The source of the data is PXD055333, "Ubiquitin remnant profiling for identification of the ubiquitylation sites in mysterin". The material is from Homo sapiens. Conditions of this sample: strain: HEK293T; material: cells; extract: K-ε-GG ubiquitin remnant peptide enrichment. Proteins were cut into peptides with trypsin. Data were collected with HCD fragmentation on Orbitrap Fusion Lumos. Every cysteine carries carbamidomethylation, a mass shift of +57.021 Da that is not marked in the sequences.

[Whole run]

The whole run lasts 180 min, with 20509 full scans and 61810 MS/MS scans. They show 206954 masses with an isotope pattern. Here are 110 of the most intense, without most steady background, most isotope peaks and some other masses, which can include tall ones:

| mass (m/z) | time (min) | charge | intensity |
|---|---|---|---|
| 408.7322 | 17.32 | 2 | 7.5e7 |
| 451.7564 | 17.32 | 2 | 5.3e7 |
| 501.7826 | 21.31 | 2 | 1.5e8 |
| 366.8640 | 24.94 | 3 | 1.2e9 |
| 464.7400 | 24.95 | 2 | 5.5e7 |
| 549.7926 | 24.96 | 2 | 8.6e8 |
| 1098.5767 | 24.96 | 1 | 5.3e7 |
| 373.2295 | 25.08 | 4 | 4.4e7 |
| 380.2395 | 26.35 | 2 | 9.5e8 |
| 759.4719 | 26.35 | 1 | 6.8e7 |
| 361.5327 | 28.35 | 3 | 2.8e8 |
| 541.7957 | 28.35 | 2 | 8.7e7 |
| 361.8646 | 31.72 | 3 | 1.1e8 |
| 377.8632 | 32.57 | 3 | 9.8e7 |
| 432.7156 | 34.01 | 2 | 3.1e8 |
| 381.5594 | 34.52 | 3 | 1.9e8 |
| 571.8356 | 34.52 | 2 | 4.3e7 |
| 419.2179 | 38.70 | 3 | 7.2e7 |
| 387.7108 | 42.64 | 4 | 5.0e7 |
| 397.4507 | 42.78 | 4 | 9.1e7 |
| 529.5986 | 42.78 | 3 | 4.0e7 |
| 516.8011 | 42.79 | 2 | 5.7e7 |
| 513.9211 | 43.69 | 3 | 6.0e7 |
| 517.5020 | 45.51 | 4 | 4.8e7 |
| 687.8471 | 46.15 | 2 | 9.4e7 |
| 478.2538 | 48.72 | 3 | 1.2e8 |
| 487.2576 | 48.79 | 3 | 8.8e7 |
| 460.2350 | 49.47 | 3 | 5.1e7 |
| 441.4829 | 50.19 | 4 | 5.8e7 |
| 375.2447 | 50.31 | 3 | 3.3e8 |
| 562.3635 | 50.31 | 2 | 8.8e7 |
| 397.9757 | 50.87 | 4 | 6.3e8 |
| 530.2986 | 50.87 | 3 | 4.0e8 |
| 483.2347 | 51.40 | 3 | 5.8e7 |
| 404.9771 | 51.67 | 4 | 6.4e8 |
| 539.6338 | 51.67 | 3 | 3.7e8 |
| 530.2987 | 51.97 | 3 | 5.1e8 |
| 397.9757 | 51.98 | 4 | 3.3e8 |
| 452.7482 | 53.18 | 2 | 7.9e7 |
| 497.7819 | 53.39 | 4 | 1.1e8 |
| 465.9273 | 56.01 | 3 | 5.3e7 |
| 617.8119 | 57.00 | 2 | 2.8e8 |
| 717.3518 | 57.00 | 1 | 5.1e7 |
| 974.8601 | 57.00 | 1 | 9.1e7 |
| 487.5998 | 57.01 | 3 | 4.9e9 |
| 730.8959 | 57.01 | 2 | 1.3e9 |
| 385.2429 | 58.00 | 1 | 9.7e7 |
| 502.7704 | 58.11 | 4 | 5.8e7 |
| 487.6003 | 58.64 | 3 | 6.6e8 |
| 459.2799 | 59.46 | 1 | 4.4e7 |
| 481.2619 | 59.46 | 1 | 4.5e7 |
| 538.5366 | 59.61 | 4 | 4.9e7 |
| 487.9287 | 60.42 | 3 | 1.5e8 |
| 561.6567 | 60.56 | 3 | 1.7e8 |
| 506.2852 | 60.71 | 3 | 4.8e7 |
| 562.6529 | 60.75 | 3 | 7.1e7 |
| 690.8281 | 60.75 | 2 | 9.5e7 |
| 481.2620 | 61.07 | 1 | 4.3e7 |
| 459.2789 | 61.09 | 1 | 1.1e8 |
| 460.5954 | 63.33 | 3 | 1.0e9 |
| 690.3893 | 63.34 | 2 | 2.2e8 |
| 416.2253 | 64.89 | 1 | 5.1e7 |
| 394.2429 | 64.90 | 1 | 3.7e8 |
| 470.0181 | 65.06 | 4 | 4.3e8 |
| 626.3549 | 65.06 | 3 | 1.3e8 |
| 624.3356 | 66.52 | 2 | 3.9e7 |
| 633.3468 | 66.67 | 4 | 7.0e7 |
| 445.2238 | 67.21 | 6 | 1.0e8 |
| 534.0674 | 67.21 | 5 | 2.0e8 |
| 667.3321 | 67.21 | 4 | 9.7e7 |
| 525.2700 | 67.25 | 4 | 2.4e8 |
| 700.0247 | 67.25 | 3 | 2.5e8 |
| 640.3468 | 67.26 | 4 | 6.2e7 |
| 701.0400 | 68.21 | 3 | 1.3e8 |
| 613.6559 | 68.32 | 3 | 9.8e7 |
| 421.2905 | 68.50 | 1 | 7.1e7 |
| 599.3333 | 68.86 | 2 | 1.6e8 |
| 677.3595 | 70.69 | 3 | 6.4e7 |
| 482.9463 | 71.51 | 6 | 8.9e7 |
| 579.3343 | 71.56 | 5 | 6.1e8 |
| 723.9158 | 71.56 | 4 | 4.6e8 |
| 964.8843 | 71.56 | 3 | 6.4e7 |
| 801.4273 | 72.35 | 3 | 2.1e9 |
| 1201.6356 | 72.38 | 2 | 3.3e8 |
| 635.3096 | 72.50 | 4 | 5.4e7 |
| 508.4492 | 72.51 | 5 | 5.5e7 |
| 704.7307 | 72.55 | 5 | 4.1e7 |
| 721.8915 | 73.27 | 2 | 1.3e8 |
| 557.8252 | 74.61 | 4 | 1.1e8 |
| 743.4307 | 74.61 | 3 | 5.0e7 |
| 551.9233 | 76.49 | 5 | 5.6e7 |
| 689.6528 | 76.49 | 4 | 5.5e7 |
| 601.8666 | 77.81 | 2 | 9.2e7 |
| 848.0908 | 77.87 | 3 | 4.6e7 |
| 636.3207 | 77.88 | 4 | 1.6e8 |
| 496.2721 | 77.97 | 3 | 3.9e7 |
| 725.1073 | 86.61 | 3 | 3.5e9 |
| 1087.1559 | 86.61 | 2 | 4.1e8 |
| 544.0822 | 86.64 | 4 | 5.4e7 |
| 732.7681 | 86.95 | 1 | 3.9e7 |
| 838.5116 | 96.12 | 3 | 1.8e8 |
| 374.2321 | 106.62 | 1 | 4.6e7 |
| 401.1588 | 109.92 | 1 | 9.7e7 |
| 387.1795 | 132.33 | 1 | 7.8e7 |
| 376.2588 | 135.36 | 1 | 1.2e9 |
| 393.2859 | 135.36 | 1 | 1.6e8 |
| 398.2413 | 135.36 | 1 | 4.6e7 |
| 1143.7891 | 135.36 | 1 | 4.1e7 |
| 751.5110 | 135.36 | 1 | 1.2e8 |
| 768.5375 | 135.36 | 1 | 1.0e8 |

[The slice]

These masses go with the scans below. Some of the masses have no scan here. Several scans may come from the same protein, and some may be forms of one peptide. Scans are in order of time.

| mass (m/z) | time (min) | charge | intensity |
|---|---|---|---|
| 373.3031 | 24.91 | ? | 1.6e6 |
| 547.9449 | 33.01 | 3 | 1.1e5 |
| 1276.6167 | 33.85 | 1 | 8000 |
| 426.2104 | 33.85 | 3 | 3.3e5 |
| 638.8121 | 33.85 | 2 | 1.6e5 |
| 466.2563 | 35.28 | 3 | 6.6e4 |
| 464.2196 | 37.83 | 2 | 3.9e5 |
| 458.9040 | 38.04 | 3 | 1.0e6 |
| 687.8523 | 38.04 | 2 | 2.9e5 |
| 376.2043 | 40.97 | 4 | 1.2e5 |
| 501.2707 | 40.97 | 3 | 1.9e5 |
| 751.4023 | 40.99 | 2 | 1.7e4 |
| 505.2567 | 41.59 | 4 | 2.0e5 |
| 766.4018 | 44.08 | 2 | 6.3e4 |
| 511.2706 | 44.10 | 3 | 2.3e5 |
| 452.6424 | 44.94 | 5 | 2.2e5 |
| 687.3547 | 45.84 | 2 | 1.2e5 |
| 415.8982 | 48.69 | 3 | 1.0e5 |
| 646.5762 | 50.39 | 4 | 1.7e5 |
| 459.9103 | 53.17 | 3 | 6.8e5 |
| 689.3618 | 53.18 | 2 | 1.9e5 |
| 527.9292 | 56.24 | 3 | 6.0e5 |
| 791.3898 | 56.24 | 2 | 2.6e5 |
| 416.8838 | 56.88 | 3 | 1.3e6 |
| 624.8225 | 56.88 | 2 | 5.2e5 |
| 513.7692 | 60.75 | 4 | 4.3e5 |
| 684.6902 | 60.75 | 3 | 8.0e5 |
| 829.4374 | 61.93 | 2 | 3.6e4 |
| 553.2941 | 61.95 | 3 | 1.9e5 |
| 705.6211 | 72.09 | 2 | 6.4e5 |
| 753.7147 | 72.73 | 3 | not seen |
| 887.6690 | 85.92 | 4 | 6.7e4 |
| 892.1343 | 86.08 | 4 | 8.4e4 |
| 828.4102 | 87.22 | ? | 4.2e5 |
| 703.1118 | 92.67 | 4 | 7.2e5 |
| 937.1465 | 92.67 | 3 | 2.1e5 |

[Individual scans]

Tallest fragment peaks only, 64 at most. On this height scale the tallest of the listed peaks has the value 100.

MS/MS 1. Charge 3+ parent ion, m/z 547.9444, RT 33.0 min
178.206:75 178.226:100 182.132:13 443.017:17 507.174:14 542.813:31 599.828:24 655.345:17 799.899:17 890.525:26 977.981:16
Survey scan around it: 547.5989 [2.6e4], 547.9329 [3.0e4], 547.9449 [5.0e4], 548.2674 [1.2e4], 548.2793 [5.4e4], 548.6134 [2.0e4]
Best match: EGQENGHITTK[GG]SVK
Probability correct: 45%
Other contenders: EGQENGHITTKSVK[GG], probability 10%
Protein: Cation-independent mannose-6-phosphate receptor (IGF2R, P11717), if the peptide is right
Fragment matches, taking the likeliest candidate:
y9(2+) 542.81
y10(2+) 599.83
y11-H2O(2+) 655.35
y7 890.53

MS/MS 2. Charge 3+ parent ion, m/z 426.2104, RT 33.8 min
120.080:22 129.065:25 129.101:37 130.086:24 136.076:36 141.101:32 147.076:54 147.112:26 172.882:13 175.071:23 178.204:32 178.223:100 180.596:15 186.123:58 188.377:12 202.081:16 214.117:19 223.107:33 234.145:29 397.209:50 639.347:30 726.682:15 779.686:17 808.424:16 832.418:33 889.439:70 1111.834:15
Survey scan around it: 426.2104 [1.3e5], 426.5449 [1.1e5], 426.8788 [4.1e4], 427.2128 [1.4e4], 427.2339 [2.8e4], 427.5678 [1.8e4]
Best match: SSNVSYK[GG]YSK
Probability correct: 99%
Protein: Cation-independent mannose-6-phosphate receptor (IGF2R, P11717)
Fragment matches:
y1-H2O 129.10
y1-NH3 130.09
Imm-Y 136.08
a2 147.08
y1 147.11
b2 175.07
int NV-CO 186.12
int SN 202.08
int NV 214.12
y2 234.15
y3 397.21
y4 639.35
y6 889.44

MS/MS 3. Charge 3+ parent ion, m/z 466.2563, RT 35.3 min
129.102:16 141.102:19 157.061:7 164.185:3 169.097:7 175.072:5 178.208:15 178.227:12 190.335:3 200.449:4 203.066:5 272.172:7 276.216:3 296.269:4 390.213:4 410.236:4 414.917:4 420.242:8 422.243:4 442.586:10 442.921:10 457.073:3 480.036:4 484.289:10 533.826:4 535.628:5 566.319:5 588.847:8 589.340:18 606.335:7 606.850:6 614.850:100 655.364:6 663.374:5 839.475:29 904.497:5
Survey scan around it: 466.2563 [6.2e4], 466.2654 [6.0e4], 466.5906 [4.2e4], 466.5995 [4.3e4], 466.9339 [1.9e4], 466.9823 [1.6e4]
Best match: SDQVKPEK[GG]VPR
Probability correct: 99%
Protein: E3 ubiquitin-protein ligase Praja-1 (PJA1, Q8NG27)
Fragment matches:
a2 175.07
b2 203.07
y2 272.17
y6(2+) 420.24
y7(2+) 484.29
y8(2+) 533.83
y9-H2O(2+) 588.85
y9-NH3(2+) 589.34
y10(2+) 655.36
y6 839.48

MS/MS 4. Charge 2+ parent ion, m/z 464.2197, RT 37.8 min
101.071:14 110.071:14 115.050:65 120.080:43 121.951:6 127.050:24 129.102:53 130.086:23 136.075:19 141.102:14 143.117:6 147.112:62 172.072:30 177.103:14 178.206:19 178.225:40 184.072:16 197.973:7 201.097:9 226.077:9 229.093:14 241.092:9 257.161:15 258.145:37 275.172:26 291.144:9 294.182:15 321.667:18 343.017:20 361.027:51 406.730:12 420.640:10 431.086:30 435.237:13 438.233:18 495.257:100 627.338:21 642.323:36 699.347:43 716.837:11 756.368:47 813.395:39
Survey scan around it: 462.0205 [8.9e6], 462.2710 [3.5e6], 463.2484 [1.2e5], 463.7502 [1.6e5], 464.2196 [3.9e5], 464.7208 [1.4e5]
Best match: GGGGGFGYQK
Probability correct: 99%
Protein: ATP-dependent RNA helicase DDX18 (DDX18, Q9NVP1)
Fragment matches:
Imm-Q 101.07
b2 115.05
Imm-F 120.08
y1-H2O 129.10
y1-NH3 130.09
Imm-Y 136.08
y1 147.11
b3 172.07
a4 201.10
b4 229.09
y2-H2O 257.16
y2-NH3 258.15
y2 275.17
y5(2+) 321.67
y3 438.23
y4 495.26
y5 642.32
y6 699.35
y7 756.37
y8 813.40

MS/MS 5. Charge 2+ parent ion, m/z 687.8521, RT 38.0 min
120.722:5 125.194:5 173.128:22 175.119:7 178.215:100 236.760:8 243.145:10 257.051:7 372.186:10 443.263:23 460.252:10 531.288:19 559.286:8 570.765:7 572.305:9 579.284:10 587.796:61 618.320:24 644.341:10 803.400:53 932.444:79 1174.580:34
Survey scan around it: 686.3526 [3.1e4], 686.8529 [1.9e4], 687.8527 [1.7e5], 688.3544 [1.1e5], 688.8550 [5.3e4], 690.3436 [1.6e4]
Best match: SIK[GG]ENASAGVER
Probability correct: 99%
Protein: Ras-related protein Rab-13 (RAB13, P51153)
Fragment matches:
a2 173.13
y1 175.12
int K[GG]E 372.19
b3 443.26
y4 460.25
y5 531.29
b4 572.31
y10-NH3(2+) 579.28
y10(2+) 587.80
y6 618.32
y11(2+) 644.34
y8 803.40
y9 932.44
y10 1174.58

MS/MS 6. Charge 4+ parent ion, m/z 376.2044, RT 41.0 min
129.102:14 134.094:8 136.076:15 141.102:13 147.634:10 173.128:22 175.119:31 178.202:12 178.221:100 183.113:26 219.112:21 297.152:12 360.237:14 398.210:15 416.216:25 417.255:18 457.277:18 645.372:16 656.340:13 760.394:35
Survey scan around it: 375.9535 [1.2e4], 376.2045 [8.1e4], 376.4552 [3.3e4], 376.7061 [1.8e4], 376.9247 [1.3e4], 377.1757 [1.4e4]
Best match: KGTEVQVDDIK[GG]R
Probability correct: 90%
Protein: RuvB-like 2 (RUVBL2, Q9Y230)
Fragment matches:
y1 175.12
b4-H2O 398.21
b4 416.22
y2 417.26
y4 645.37
y5 760.39

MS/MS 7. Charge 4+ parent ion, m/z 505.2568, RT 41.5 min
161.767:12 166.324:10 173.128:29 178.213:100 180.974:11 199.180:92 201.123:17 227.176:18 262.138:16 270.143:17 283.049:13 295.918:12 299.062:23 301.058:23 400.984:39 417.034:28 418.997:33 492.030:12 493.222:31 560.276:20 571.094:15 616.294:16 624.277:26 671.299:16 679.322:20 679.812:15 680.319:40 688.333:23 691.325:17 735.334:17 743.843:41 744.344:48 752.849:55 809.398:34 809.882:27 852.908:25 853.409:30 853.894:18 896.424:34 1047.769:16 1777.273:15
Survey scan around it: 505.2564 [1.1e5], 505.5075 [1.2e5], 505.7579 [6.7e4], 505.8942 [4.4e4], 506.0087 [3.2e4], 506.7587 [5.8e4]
Best match: IISSIEQK[GG]EENKGGEDK
Probability correct: 50%
Other contenders: IISSIEQKEENK[GG]GGEDK, probability 30%; IISSIEQKEENKGGEDK[GG], probability 10%
Protein: 14-3-3 protein epsilon (YWHAE, P62258)
Fragment matches, taking the likeliest candidate:
a2 199.18
b2 227.18
y2 262.14
y6-NH3 616.29
y11-H2O(2+) 679.32
y11-NH3(2+) 679.81
y11(2+) 688.33
y12-H2O(2+) 743.84
y12-H2O(2+) 13C 744.34
y12(2+) 752.85
y13(2+) 809.40
y14(2+) 852.91
y14(2+) 13C 853.41
y15(2+) 896.42

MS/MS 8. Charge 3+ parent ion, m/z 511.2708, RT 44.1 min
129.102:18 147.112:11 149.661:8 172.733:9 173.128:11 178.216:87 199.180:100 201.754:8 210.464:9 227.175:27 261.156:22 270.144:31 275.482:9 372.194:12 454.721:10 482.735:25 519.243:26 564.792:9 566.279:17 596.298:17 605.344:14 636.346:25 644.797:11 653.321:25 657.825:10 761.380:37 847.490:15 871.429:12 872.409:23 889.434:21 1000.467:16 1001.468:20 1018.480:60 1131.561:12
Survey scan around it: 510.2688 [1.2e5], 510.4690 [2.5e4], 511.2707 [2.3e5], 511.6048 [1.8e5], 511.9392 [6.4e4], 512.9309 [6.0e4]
Best match: IISSIEQK[GG]EENK
Probability correct: 99%
Protein: 14-3-3 protein epsilon (YWHAE, P62258)
Fragment matches:
y1-H2O 129.10
y1 147.11
a2 199.18
b2 227.18
y2 261.16
y3-H2O 372.19
y4 519.24
y8(2+) 566.28
y10-NH3(2+) 644.80
y10(2+) 653.32
y5 761.38
y6-H2O 871.43
y6-NH3 872.41
y6 889.43
y7-H2O 1000.47
y7-NH3 1001.47
y7 1018.48
y8 1131.56

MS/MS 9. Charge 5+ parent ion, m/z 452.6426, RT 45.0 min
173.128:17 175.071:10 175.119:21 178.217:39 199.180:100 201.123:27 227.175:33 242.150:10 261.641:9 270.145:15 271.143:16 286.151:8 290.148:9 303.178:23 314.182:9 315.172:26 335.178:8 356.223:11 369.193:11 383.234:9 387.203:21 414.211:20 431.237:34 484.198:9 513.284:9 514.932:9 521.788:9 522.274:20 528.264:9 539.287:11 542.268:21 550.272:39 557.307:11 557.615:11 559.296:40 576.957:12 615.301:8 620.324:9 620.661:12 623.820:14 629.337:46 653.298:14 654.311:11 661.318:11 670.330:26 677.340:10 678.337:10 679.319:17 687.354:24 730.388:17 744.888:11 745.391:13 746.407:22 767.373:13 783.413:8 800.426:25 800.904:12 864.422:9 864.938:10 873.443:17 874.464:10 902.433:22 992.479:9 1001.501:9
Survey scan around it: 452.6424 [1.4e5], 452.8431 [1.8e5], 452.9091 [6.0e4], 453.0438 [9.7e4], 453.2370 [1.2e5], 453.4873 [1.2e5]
Best match: IISSIEQK[GG]EENKGGEDKLK
Probability correct: 90%
Protein: 14-3-3 protein epsilon (YWHAE, P62258)
Fragment matches:
a2 199.18
b2 227.18
b4-H2O 383.23
y10(2+) 559.30
y11-NH3(2+) 615.30
y15(3+) 620.32
y15(3+) 13C 620.66
y11(2+) 623.82
y17(3+) 678.34
y12(2+) 744.89
y12(2+) 13C 745.39
y7 746.41
y14(2+) 873.44

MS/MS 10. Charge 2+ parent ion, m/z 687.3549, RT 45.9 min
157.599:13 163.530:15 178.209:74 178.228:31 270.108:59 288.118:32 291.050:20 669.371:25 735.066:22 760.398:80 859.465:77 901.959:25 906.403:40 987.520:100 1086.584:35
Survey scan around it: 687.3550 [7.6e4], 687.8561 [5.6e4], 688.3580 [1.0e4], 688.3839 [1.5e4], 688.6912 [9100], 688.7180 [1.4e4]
Best match: GTEVQVDDIK[GG]R
Probability correct: 90%
Protein: RuvB-like 2 (RUVBL2, Q9Y230)
Fragment matches:
b3-H2O 270.11
b3 288.12
y5 760.40
y6 859.47
y7 987.52
y8 1086.58

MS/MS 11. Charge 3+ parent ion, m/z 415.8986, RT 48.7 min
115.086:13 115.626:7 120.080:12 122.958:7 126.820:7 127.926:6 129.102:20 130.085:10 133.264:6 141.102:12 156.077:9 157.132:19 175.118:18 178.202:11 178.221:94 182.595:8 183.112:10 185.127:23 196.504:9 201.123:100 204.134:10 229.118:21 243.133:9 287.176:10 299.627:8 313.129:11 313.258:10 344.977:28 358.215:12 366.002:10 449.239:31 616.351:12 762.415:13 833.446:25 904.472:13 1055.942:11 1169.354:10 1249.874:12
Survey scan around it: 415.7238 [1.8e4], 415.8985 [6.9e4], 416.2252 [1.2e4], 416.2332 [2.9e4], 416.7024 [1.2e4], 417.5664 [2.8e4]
Best match: DLLAAAK[GG]TGSGK
Probability correct: 99%
Protein: ATP-dependent RNA helicase DDX18 (DDX18, Q9NVP1)
Fragment matches:
y1-H2O 129.10
y1-NH3 130.09
a2 201.12
y2 204.13
b2 229.12
y5 449.24
y7 762.42
y8 833.45
y9 904.47

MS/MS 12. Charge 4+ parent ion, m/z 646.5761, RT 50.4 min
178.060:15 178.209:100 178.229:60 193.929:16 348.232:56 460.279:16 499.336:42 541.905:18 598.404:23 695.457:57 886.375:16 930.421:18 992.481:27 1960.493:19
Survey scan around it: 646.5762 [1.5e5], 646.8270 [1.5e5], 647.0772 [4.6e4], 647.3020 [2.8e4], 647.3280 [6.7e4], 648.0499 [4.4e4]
Best match: APVSICGGGENTSK[GG]SAEEPVVRPK
Probability correct: 60%
Protein: E3 ubiquitin-protein ligase Praja-1 (PJA1, Q8NG27), if the peptide is right
Fragment matches:
y6(2+) 348.23
y4 499.34
y5 598.40
y6 695.46

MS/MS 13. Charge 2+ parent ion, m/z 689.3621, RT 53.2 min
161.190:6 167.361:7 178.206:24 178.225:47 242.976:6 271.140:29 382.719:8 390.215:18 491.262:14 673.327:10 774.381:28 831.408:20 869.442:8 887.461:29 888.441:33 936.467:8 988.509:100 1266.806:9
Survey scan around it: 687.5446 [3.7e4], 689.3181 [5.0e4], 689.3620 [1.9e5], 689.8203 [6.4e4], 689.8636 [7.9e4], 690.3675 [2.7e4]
Best match: FK[GG]TITTAYYR
Probability correct: 90%
Protein: Ras-related protein Rab-13 (RAB13, P51153)
Fragment matches:
b2 390.22
b3 491.26
y5 673.33
y6 774.38
y7-H2O 869.44
y7 887.46
y8 988.51

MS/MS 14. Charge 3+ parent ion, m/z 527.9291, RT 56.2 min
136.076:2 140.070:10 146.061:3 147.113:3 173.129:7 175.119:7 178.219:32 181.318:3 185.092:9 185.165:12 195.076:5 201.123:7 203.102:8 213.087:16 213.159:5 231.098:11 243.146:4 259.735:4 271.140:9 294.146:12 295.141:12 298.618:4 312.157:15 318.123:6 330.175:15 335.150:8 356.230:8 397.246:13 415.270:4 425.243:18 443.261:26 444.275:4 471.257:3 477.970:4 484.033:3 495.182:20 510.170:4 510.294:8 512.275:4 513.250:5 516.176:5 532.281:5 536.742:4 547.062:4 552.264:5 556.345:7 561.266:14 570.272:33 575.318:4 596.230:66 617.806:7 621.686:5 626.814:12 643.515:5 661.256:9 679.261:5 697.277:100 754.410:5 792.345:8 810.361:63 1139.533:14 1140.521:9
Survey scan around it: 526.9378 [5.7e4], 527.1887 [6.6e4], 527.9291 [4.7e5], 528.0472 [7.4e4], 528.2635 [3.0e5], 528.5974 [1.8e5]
Best match: ETVISK[GG]LTTCCR
Probability correct: 99%
Protein: Cation-independent mannose-6-phosphate receptor (IGF2R, P11717)
Fragment matches:
int TV-CO 173.13
y1 175.12
int VI-CO 185.17
int TV 201.12
a2 203.10
b2-H2O 213.09
int VI 213.16
b2 231.10
y4(2+) 298.62
b3-H2O 312.16
y2-NH3 318.12
y2 335.15
int K[GG]L 356.23
b4-H2O 425.24
b7(2+) 443.26
y3 495.18
b5-H2O 512.28
int ISK[GG]L 556.35
y8-H2O(2+) 561.27
y8(2+) 570.27
y4 596.23
y9-H2O(2+) 617.81
y9(2+) 626.81
y5-H2O 679.26
y5 697.28
b6-H2O 754.41
y6-H2O 792.35
y6 810.36
y8 1139.53

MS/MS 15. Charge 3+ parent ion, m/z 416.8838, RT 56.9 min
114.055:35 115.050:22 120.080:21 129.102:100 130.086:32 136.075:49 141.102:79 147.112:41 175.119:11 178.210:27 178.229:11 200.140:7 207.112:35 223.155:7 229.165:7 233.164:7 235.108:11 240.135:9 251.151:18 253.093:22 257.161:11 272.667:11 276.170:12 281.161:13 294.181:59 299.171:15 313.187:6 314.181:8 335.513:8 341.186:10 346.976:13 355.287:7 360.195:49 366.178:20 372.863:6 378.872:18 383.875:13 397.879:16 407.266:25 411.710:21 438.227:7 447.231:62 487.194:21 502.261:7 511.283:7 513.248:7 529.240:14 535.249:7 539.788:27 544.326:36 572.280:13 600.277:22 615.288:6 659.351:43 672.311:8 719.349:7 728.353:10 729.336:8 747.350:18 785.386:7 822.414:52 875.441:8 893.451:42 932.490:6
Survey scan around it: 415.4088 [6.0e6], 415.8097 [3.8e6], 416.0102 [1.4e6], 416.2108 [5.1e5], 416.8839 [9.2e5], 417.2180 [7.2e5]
Best match: [Acetyl]-AK[GG]AYDHLFK
Probability correct: 99%
Protein: Ras-related protein Rab-13 (RAB13, P51153)
Fragment matches:
b1 114.06
Imm-F 120.08
y1-H2O 129.10
y1-NH3 130.09
Imm-Y 136.08
y1 147.11
int AY-CO 207.11
int HL-CO 223.16
int AY 235.11
int HL 251.15
int DH 253.09
y4(2+) 272.67
y2-H2O 276.17
y2 294.18
int K[GG]A 314.18
int DHL 366.18
y3 407.27
y6(2+) 411.71
y7-H2O(2+) 438.23
y7(2+) 447.23
int AYDH 487.19
int DHLF 513.25
int YDHL 529.24
y4 544.33
b4-H2O 572.28
y5 659.35
y6 822.41
y7-H2O 875.44
y7 893.45

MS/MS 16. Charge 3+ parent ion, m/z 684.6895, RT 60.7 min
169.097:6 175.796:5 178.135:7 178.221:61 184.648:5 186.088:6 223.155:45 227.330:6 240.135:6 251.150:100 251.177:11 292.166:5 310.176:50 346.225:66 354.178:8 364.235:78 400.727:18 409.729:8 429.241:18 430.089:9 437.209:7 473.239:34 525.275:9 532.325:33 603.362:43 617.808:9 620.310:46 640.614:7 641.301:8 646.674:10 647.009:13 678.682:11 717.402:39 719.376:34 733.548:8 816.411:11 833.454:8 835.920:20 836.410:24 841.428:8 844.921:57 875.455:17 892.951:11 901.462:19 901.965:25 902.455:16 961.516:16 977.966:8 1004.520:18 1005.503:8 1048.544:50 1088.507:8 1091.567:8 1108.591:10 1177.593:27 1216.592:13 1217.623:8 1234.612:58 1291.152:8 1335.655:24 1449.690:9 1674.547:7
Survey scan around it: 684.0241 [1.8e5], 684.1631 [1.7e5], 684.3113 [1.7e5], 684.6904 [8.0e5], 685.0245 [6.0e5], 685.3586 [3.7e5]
Best match: HLIPAANTGESK[GG]VFYYK
Probability correct: 99%
Protein: 14-3-3 protein epsilon (YWHAE, P62258)
Fragment matches:
int PA 169.10
int AN 186.09
a2 223.16
int PAA 240.14
b2 251.15
y2-H2O 292.17
y2 310.18
b3-H2O 346.23
int PAAN 354.18
b3 364.24
b8-H2O(2+) 400.73
b8(2+) 409.73
b9-H2O(2+) 429.24
y3 473.24
b5 532.33
b6 603.36
y9(2+) 617.81
y4 620.31
precursor-H2O(3+) 678.68
b7 717.40
y5 719.38
y14-H2O(2+) 835.92
y14-NH3(2+) 836.41
y14(2+) 844.92
y15-NH3(2+) 892.95
y15(2+) 901.46
y15(2+) 13C 901.97
y6 961.52
b10 1004.52
y7 1048.54
y8 1177.59
y9-H2O 1216.59
y9 1234.61
y10 1335.66
y11 1449.69

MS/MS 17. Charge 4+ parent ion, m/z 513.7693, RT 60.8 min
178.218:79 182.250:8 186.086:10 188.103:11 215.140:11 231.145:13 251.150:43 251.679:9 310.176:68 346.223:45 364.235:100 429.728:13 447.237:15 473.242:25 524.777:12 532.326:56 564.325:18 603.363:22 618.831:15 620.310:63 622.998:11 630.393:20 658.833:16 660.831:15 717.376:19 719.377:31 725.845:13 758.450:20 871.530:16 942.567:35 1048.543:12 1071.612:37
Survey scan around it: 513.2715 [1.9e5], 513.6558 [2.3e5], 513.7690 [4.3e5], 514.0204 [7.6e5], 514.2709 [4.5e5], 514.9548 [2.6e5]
The same neutral mass as scan 16, in a different charge state and at about the same time. Shared peaks include that scan's b3, b5, b6, y2, y3, y4, y5 and y7.
Best match: HLIPAANTGESK[GG]VFYYK
Probability correct: 99%
Protein: 14-3-3 protein epsilon (YWHAE, P62258)
Fragment matches:
int AN 186.09
b4(2+) 231.15
b2 251.15
y2 310.18
b3-H2O 346.22
b3 364.24
b9-NH3(2+) 429.73
y3 473.24
y7(2+) 524.78
b5 532.33
b6 603.36
y4 620.31
b12-NH3(2+) 658.83
y5 719.38
y7 1048.54

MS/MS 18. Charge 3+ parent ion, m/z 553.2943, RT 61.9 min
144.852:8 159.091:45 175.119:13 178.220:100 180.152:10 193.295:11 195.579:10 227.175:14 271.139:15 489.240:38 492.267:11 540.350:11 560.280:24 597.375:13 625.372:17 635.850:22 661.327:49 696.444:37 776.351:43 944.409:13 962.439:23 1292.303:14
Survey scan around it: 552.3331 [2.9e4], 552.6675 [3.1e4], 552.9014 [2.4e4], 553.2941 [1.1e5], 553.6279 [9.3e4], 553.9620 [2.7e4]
Best match: IK[GG]LQVWDTAGQER
Probability correct: 98%
Protein: Ras-related protein Rab-13 (RAB13, P51153)
Fragment matches:
Imm-W 159.09
y1 175.12
y4 489.24
y5 560.28
b4 597.38
y6 661.33
b5 696.44
y7 776.35
y8-H2O 944.41
y8 962.44

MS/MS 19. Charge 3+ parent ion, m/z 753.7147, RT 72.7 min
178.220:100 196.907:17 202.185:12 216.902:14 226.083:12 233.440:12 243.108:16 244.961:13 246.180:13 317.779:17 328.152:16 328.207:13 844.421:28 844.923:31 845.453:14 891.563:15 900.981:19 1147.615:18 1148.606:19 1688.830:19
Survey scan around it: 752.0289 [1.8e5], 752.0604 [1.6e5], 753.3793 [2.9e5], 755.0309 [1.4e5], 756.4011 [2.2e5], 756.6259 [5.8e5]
Best match: NQTNLPTENVDK[GG]MNLWVK selected as M+1
Probability correct: 85%
Protein: TRPM8 channel-associated factor 1 (TCAF1, Q9Y4C2)
Fragment matches:
b2-NH3 226.08
b2 243.11
y2 246.18
int PTE 328.15
y13(2+) 844.42
y13(2+) 13C 844.92
y14(2+) 900.98
y8 1147.62

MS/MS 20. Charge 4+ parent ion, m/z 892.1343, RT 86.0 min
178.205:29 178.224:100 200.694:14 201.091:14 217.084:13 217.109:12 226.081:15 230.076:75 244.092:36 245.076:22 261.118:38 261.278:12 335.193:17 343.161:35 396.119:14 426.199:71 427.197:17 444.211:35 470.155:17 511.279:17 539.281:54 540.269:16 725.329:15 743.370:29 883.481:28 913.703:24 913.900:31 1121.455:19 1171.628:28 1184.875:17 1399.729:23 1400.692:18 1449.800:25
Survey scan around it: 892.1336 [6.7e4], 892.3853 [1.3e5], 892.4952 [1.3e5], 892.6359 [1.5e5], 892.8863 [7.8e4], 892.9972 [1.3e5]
Best match: DNLTLWTSDMQGDGEEQNK[GG]EALQDVEDENQ
Probability correct: 60%
Protein: 14-3-3 protein epsilon (YWHAE, P62258), if the peptide is right
Fragment matches:
b2 230.08
y2-NH3 244.09
int ED 245.08
y2 261.12
b3 343.16
b4-H2O 426.20
b4 444.21
b5-H2O 539.28
b5-NH3 540.27
b6 743.37

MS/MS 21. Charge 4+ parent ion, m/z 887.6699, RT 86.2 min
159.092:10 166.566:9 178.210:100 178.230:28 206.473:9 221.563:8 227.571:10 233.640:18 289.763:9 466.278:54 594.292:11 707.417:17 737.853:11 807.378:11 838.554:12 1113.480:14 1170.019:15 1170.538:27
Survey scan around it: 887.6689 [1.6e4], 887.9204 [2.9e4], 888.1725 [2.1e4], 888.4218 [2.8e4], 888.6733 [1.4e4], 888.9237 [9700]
Best match: YSKVNK[GG]EEETDENETEWLMEEIQLPPPR
Probability correct: 30%
Other contenders: YSK[GG]VNKEEETDENETEWLMEEIQLPPPR, probability 30%
Protein: Cation-independent mannose-6-phosphate receptor (IGF2R, P11717), if the peptide is right
Fragment matches, taking the likeliest candidate:
Imm-W 159.09
y4(2+) 233.64
y4 466.28
y6 707.42
b17(2+) 1113.48
b18(2+) 1170.02

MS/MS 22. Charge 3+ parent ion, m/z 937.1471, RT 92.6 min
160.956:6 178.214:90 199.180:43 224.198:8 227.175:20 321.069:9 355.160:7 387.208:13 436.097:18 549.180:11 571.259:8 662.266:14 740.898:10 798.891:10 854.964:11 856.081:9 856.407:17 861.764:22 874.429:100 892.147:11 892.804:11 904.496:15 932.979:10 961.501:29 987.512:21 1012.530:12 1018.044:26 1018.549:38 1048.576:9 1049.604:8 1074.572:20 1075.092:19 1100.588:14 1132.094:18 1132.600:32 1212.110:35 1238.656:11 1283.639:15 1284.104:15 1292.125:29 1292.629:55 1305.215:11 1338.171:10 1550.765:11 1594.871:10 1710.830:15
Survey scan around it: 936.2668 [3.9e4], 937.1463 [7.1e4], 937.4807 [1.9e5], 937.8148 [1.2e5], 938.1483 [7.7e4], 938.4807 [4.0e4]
Best match: LICCDILDVLDK[GG]HLIPAANTGESK
Probability correct: 90%
Protein: 14-3-3 protein epsilon (YWHAE, P62258)
Fragment matches:
a2 199.18
b2 227.18
int CC 321.07
b3 387.21
int CCD 436.10
int ICCD 549.18
b5 662.27
y9-H2O 856.41
y9 874.43
y17(2+) 961.50
y10 987.51
y18(2+) 1018.04
y18(2+) 13C 1018.55
y19(2+) 1074.57
y11 1100.59
y20(2+) 1132.09
y20(2+) 13C 1132.60
y21(2+) 1212.11
y22-NH3(2+) 1283.64
y22(2+) 1292.13
y22(2+) 13C 1292.63

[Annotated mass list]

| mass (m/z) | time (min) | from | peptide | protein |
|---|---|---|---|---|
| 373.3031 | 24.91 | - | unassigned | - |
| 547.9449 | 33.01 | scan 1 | EGQENGHITTK[GG]SVK (only a guess) | IGF2R, if the peptide is right |
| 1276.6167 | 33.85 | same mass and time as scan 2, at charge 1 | SSNVSYK[GG]YSK | IGF2R |
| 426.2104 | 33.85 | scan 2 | SSNVSYK[GG]YSK | IGF2R |
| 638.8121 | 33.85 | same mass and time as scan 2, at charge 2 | SSNVSYK[GG]YSK | IGF2R |
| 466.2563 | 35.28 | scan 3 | SDQVKPEK[GG]VPR | PJA1 |
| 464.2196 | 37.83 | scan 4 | GGGGGFGYQK | DDX18 |
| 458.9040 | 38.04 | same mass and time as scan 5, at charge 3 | SIK[GG]ENASAGVER | RAB13 |
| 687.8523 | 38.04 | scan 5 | SIK[GG]ENASAGVER | RAB13 |
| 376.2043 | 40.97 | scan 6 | KGTEVQVDDIK[GG]R | RUVBL2 |
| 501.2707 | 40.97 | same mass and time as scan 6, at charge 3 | KGTEVQVDDIK[GG]R | RUVBL2 |
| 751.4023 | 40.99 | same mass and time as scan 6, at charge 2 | KGTEVQVDDIK[GG]R | RUVBL2 |
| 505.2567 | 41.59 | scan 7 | IISSIEQK[GG]EENKGGEDK (site uncertain) | YWHAE |
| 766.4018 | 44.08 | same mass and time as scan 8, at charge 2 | IISSIEQK[GG]EENK | YWHAE |
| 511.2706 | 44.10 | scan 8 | IISSIEQK[GG]EENK | YWHAE |
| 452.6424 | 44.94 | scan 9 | IISSIEQK[GG]EENKGGEDKLK | YWHAE |
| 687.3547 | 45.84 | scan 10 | GTEVQVDDIK[GG]R | RUVBL2 |
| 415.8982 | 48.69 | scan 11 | DLLAAAK[GG]TGSGK | DDX18 |
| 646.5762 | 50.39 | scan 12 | APVSICGGGENTSK[GG]SAEEPVVRPK (uncertain) | PJA1, if the peptide is right |
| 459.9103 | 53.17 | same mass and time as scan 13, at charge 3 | FK[GG]TITTAYYR | RAB13 |
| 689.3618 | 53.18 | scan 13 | FK[GG]TITTAYYR | RAB13 |
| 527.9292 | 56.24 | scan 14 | ETVISK[GG]LTTCCR | IGF2R |
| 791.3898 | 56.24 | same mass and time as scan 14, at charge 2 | ETVISK[GG]LTTCCR | IGF2R |
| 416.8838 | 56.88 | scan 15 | [Acetyl]-AK[GG]AYDHLFK | RAB13 |
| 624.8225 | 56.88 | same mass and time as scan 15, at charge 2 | [Acetyl]-AK[GG]AYDHLFK | RAB13 |
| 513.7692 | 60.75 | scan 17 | HLIPAANTGESK[GG]VFYYK | YWHAE |
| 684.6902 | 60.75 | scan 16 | HLIPAANTGESK[GG]VFYYK | YWHAE |
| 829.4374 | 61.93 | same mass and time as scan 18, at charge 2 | IK[GG]LQVWDTAGQER | RAB13 |
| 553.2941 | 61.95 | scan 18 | IK[GG]LQVWDTAGQER | RAB13 |
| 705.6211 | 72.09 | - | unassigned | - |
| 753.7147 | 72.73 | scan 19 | NQTNLPTENVDK[GG]MNLWVK selected as M+1 | TCAF1 |
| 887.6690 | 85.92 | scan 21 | YSKVNK[GG]EEETDENETEWLMEEIQLPPPR (only a guess) | IGF2R, if the peptide is right |
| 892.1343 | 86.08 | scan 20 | DNLTLWTSDMQGDGEEQNK[GG]EALQDVEDENQ (uncertain) | YWHAE, if the peptide is right |
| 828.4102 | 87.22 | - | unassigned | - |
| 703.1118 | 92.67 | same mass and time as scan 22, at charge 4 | LICCDILDVLDK[GG]HLIPAANTGESK | YWHAE |
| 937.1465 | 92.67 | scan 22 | LICCDILDVLDK[GG]HLIPAANTGESK | YWHAE |

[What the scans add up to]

- Scans 2 and 14: 2 peptides of Cation-independent mannose-6-phosphate receptor (IGF2R, P11717). These scans cover residues 2333-2344 and 2346-2355 of its 2491 residues. Scans 1 and 21 may belong here too.
- Scans 4 and 11: 2 peptides of ATP-dependent RNA helicase DDX18 (DDX18, Q9NVP1). These scans cover residues 218-229 and 636-645 of its 670 residues.
- Scans 5, 13, 15 and 18: 4 peptides of Ras-related protein Rab-13 (RAB13, P51153). These scans cover residues 2-10, 57-79 and 105-116 of its 203 residues.
- Scans 6 and 10: 2 peptides of RuvB-like 2 (RUVBL2, Q9Y230). These scans cover residues 417-428 of its 463 residues.
- Scans 7, 8, 9, 16, 17 and 22: 5 peptides of 14-3-3 protein epsilon (YWHAE, P62258). These scans cover residues 62-80 and 95-123 of its 255 residues. Scan 20 may belong here too.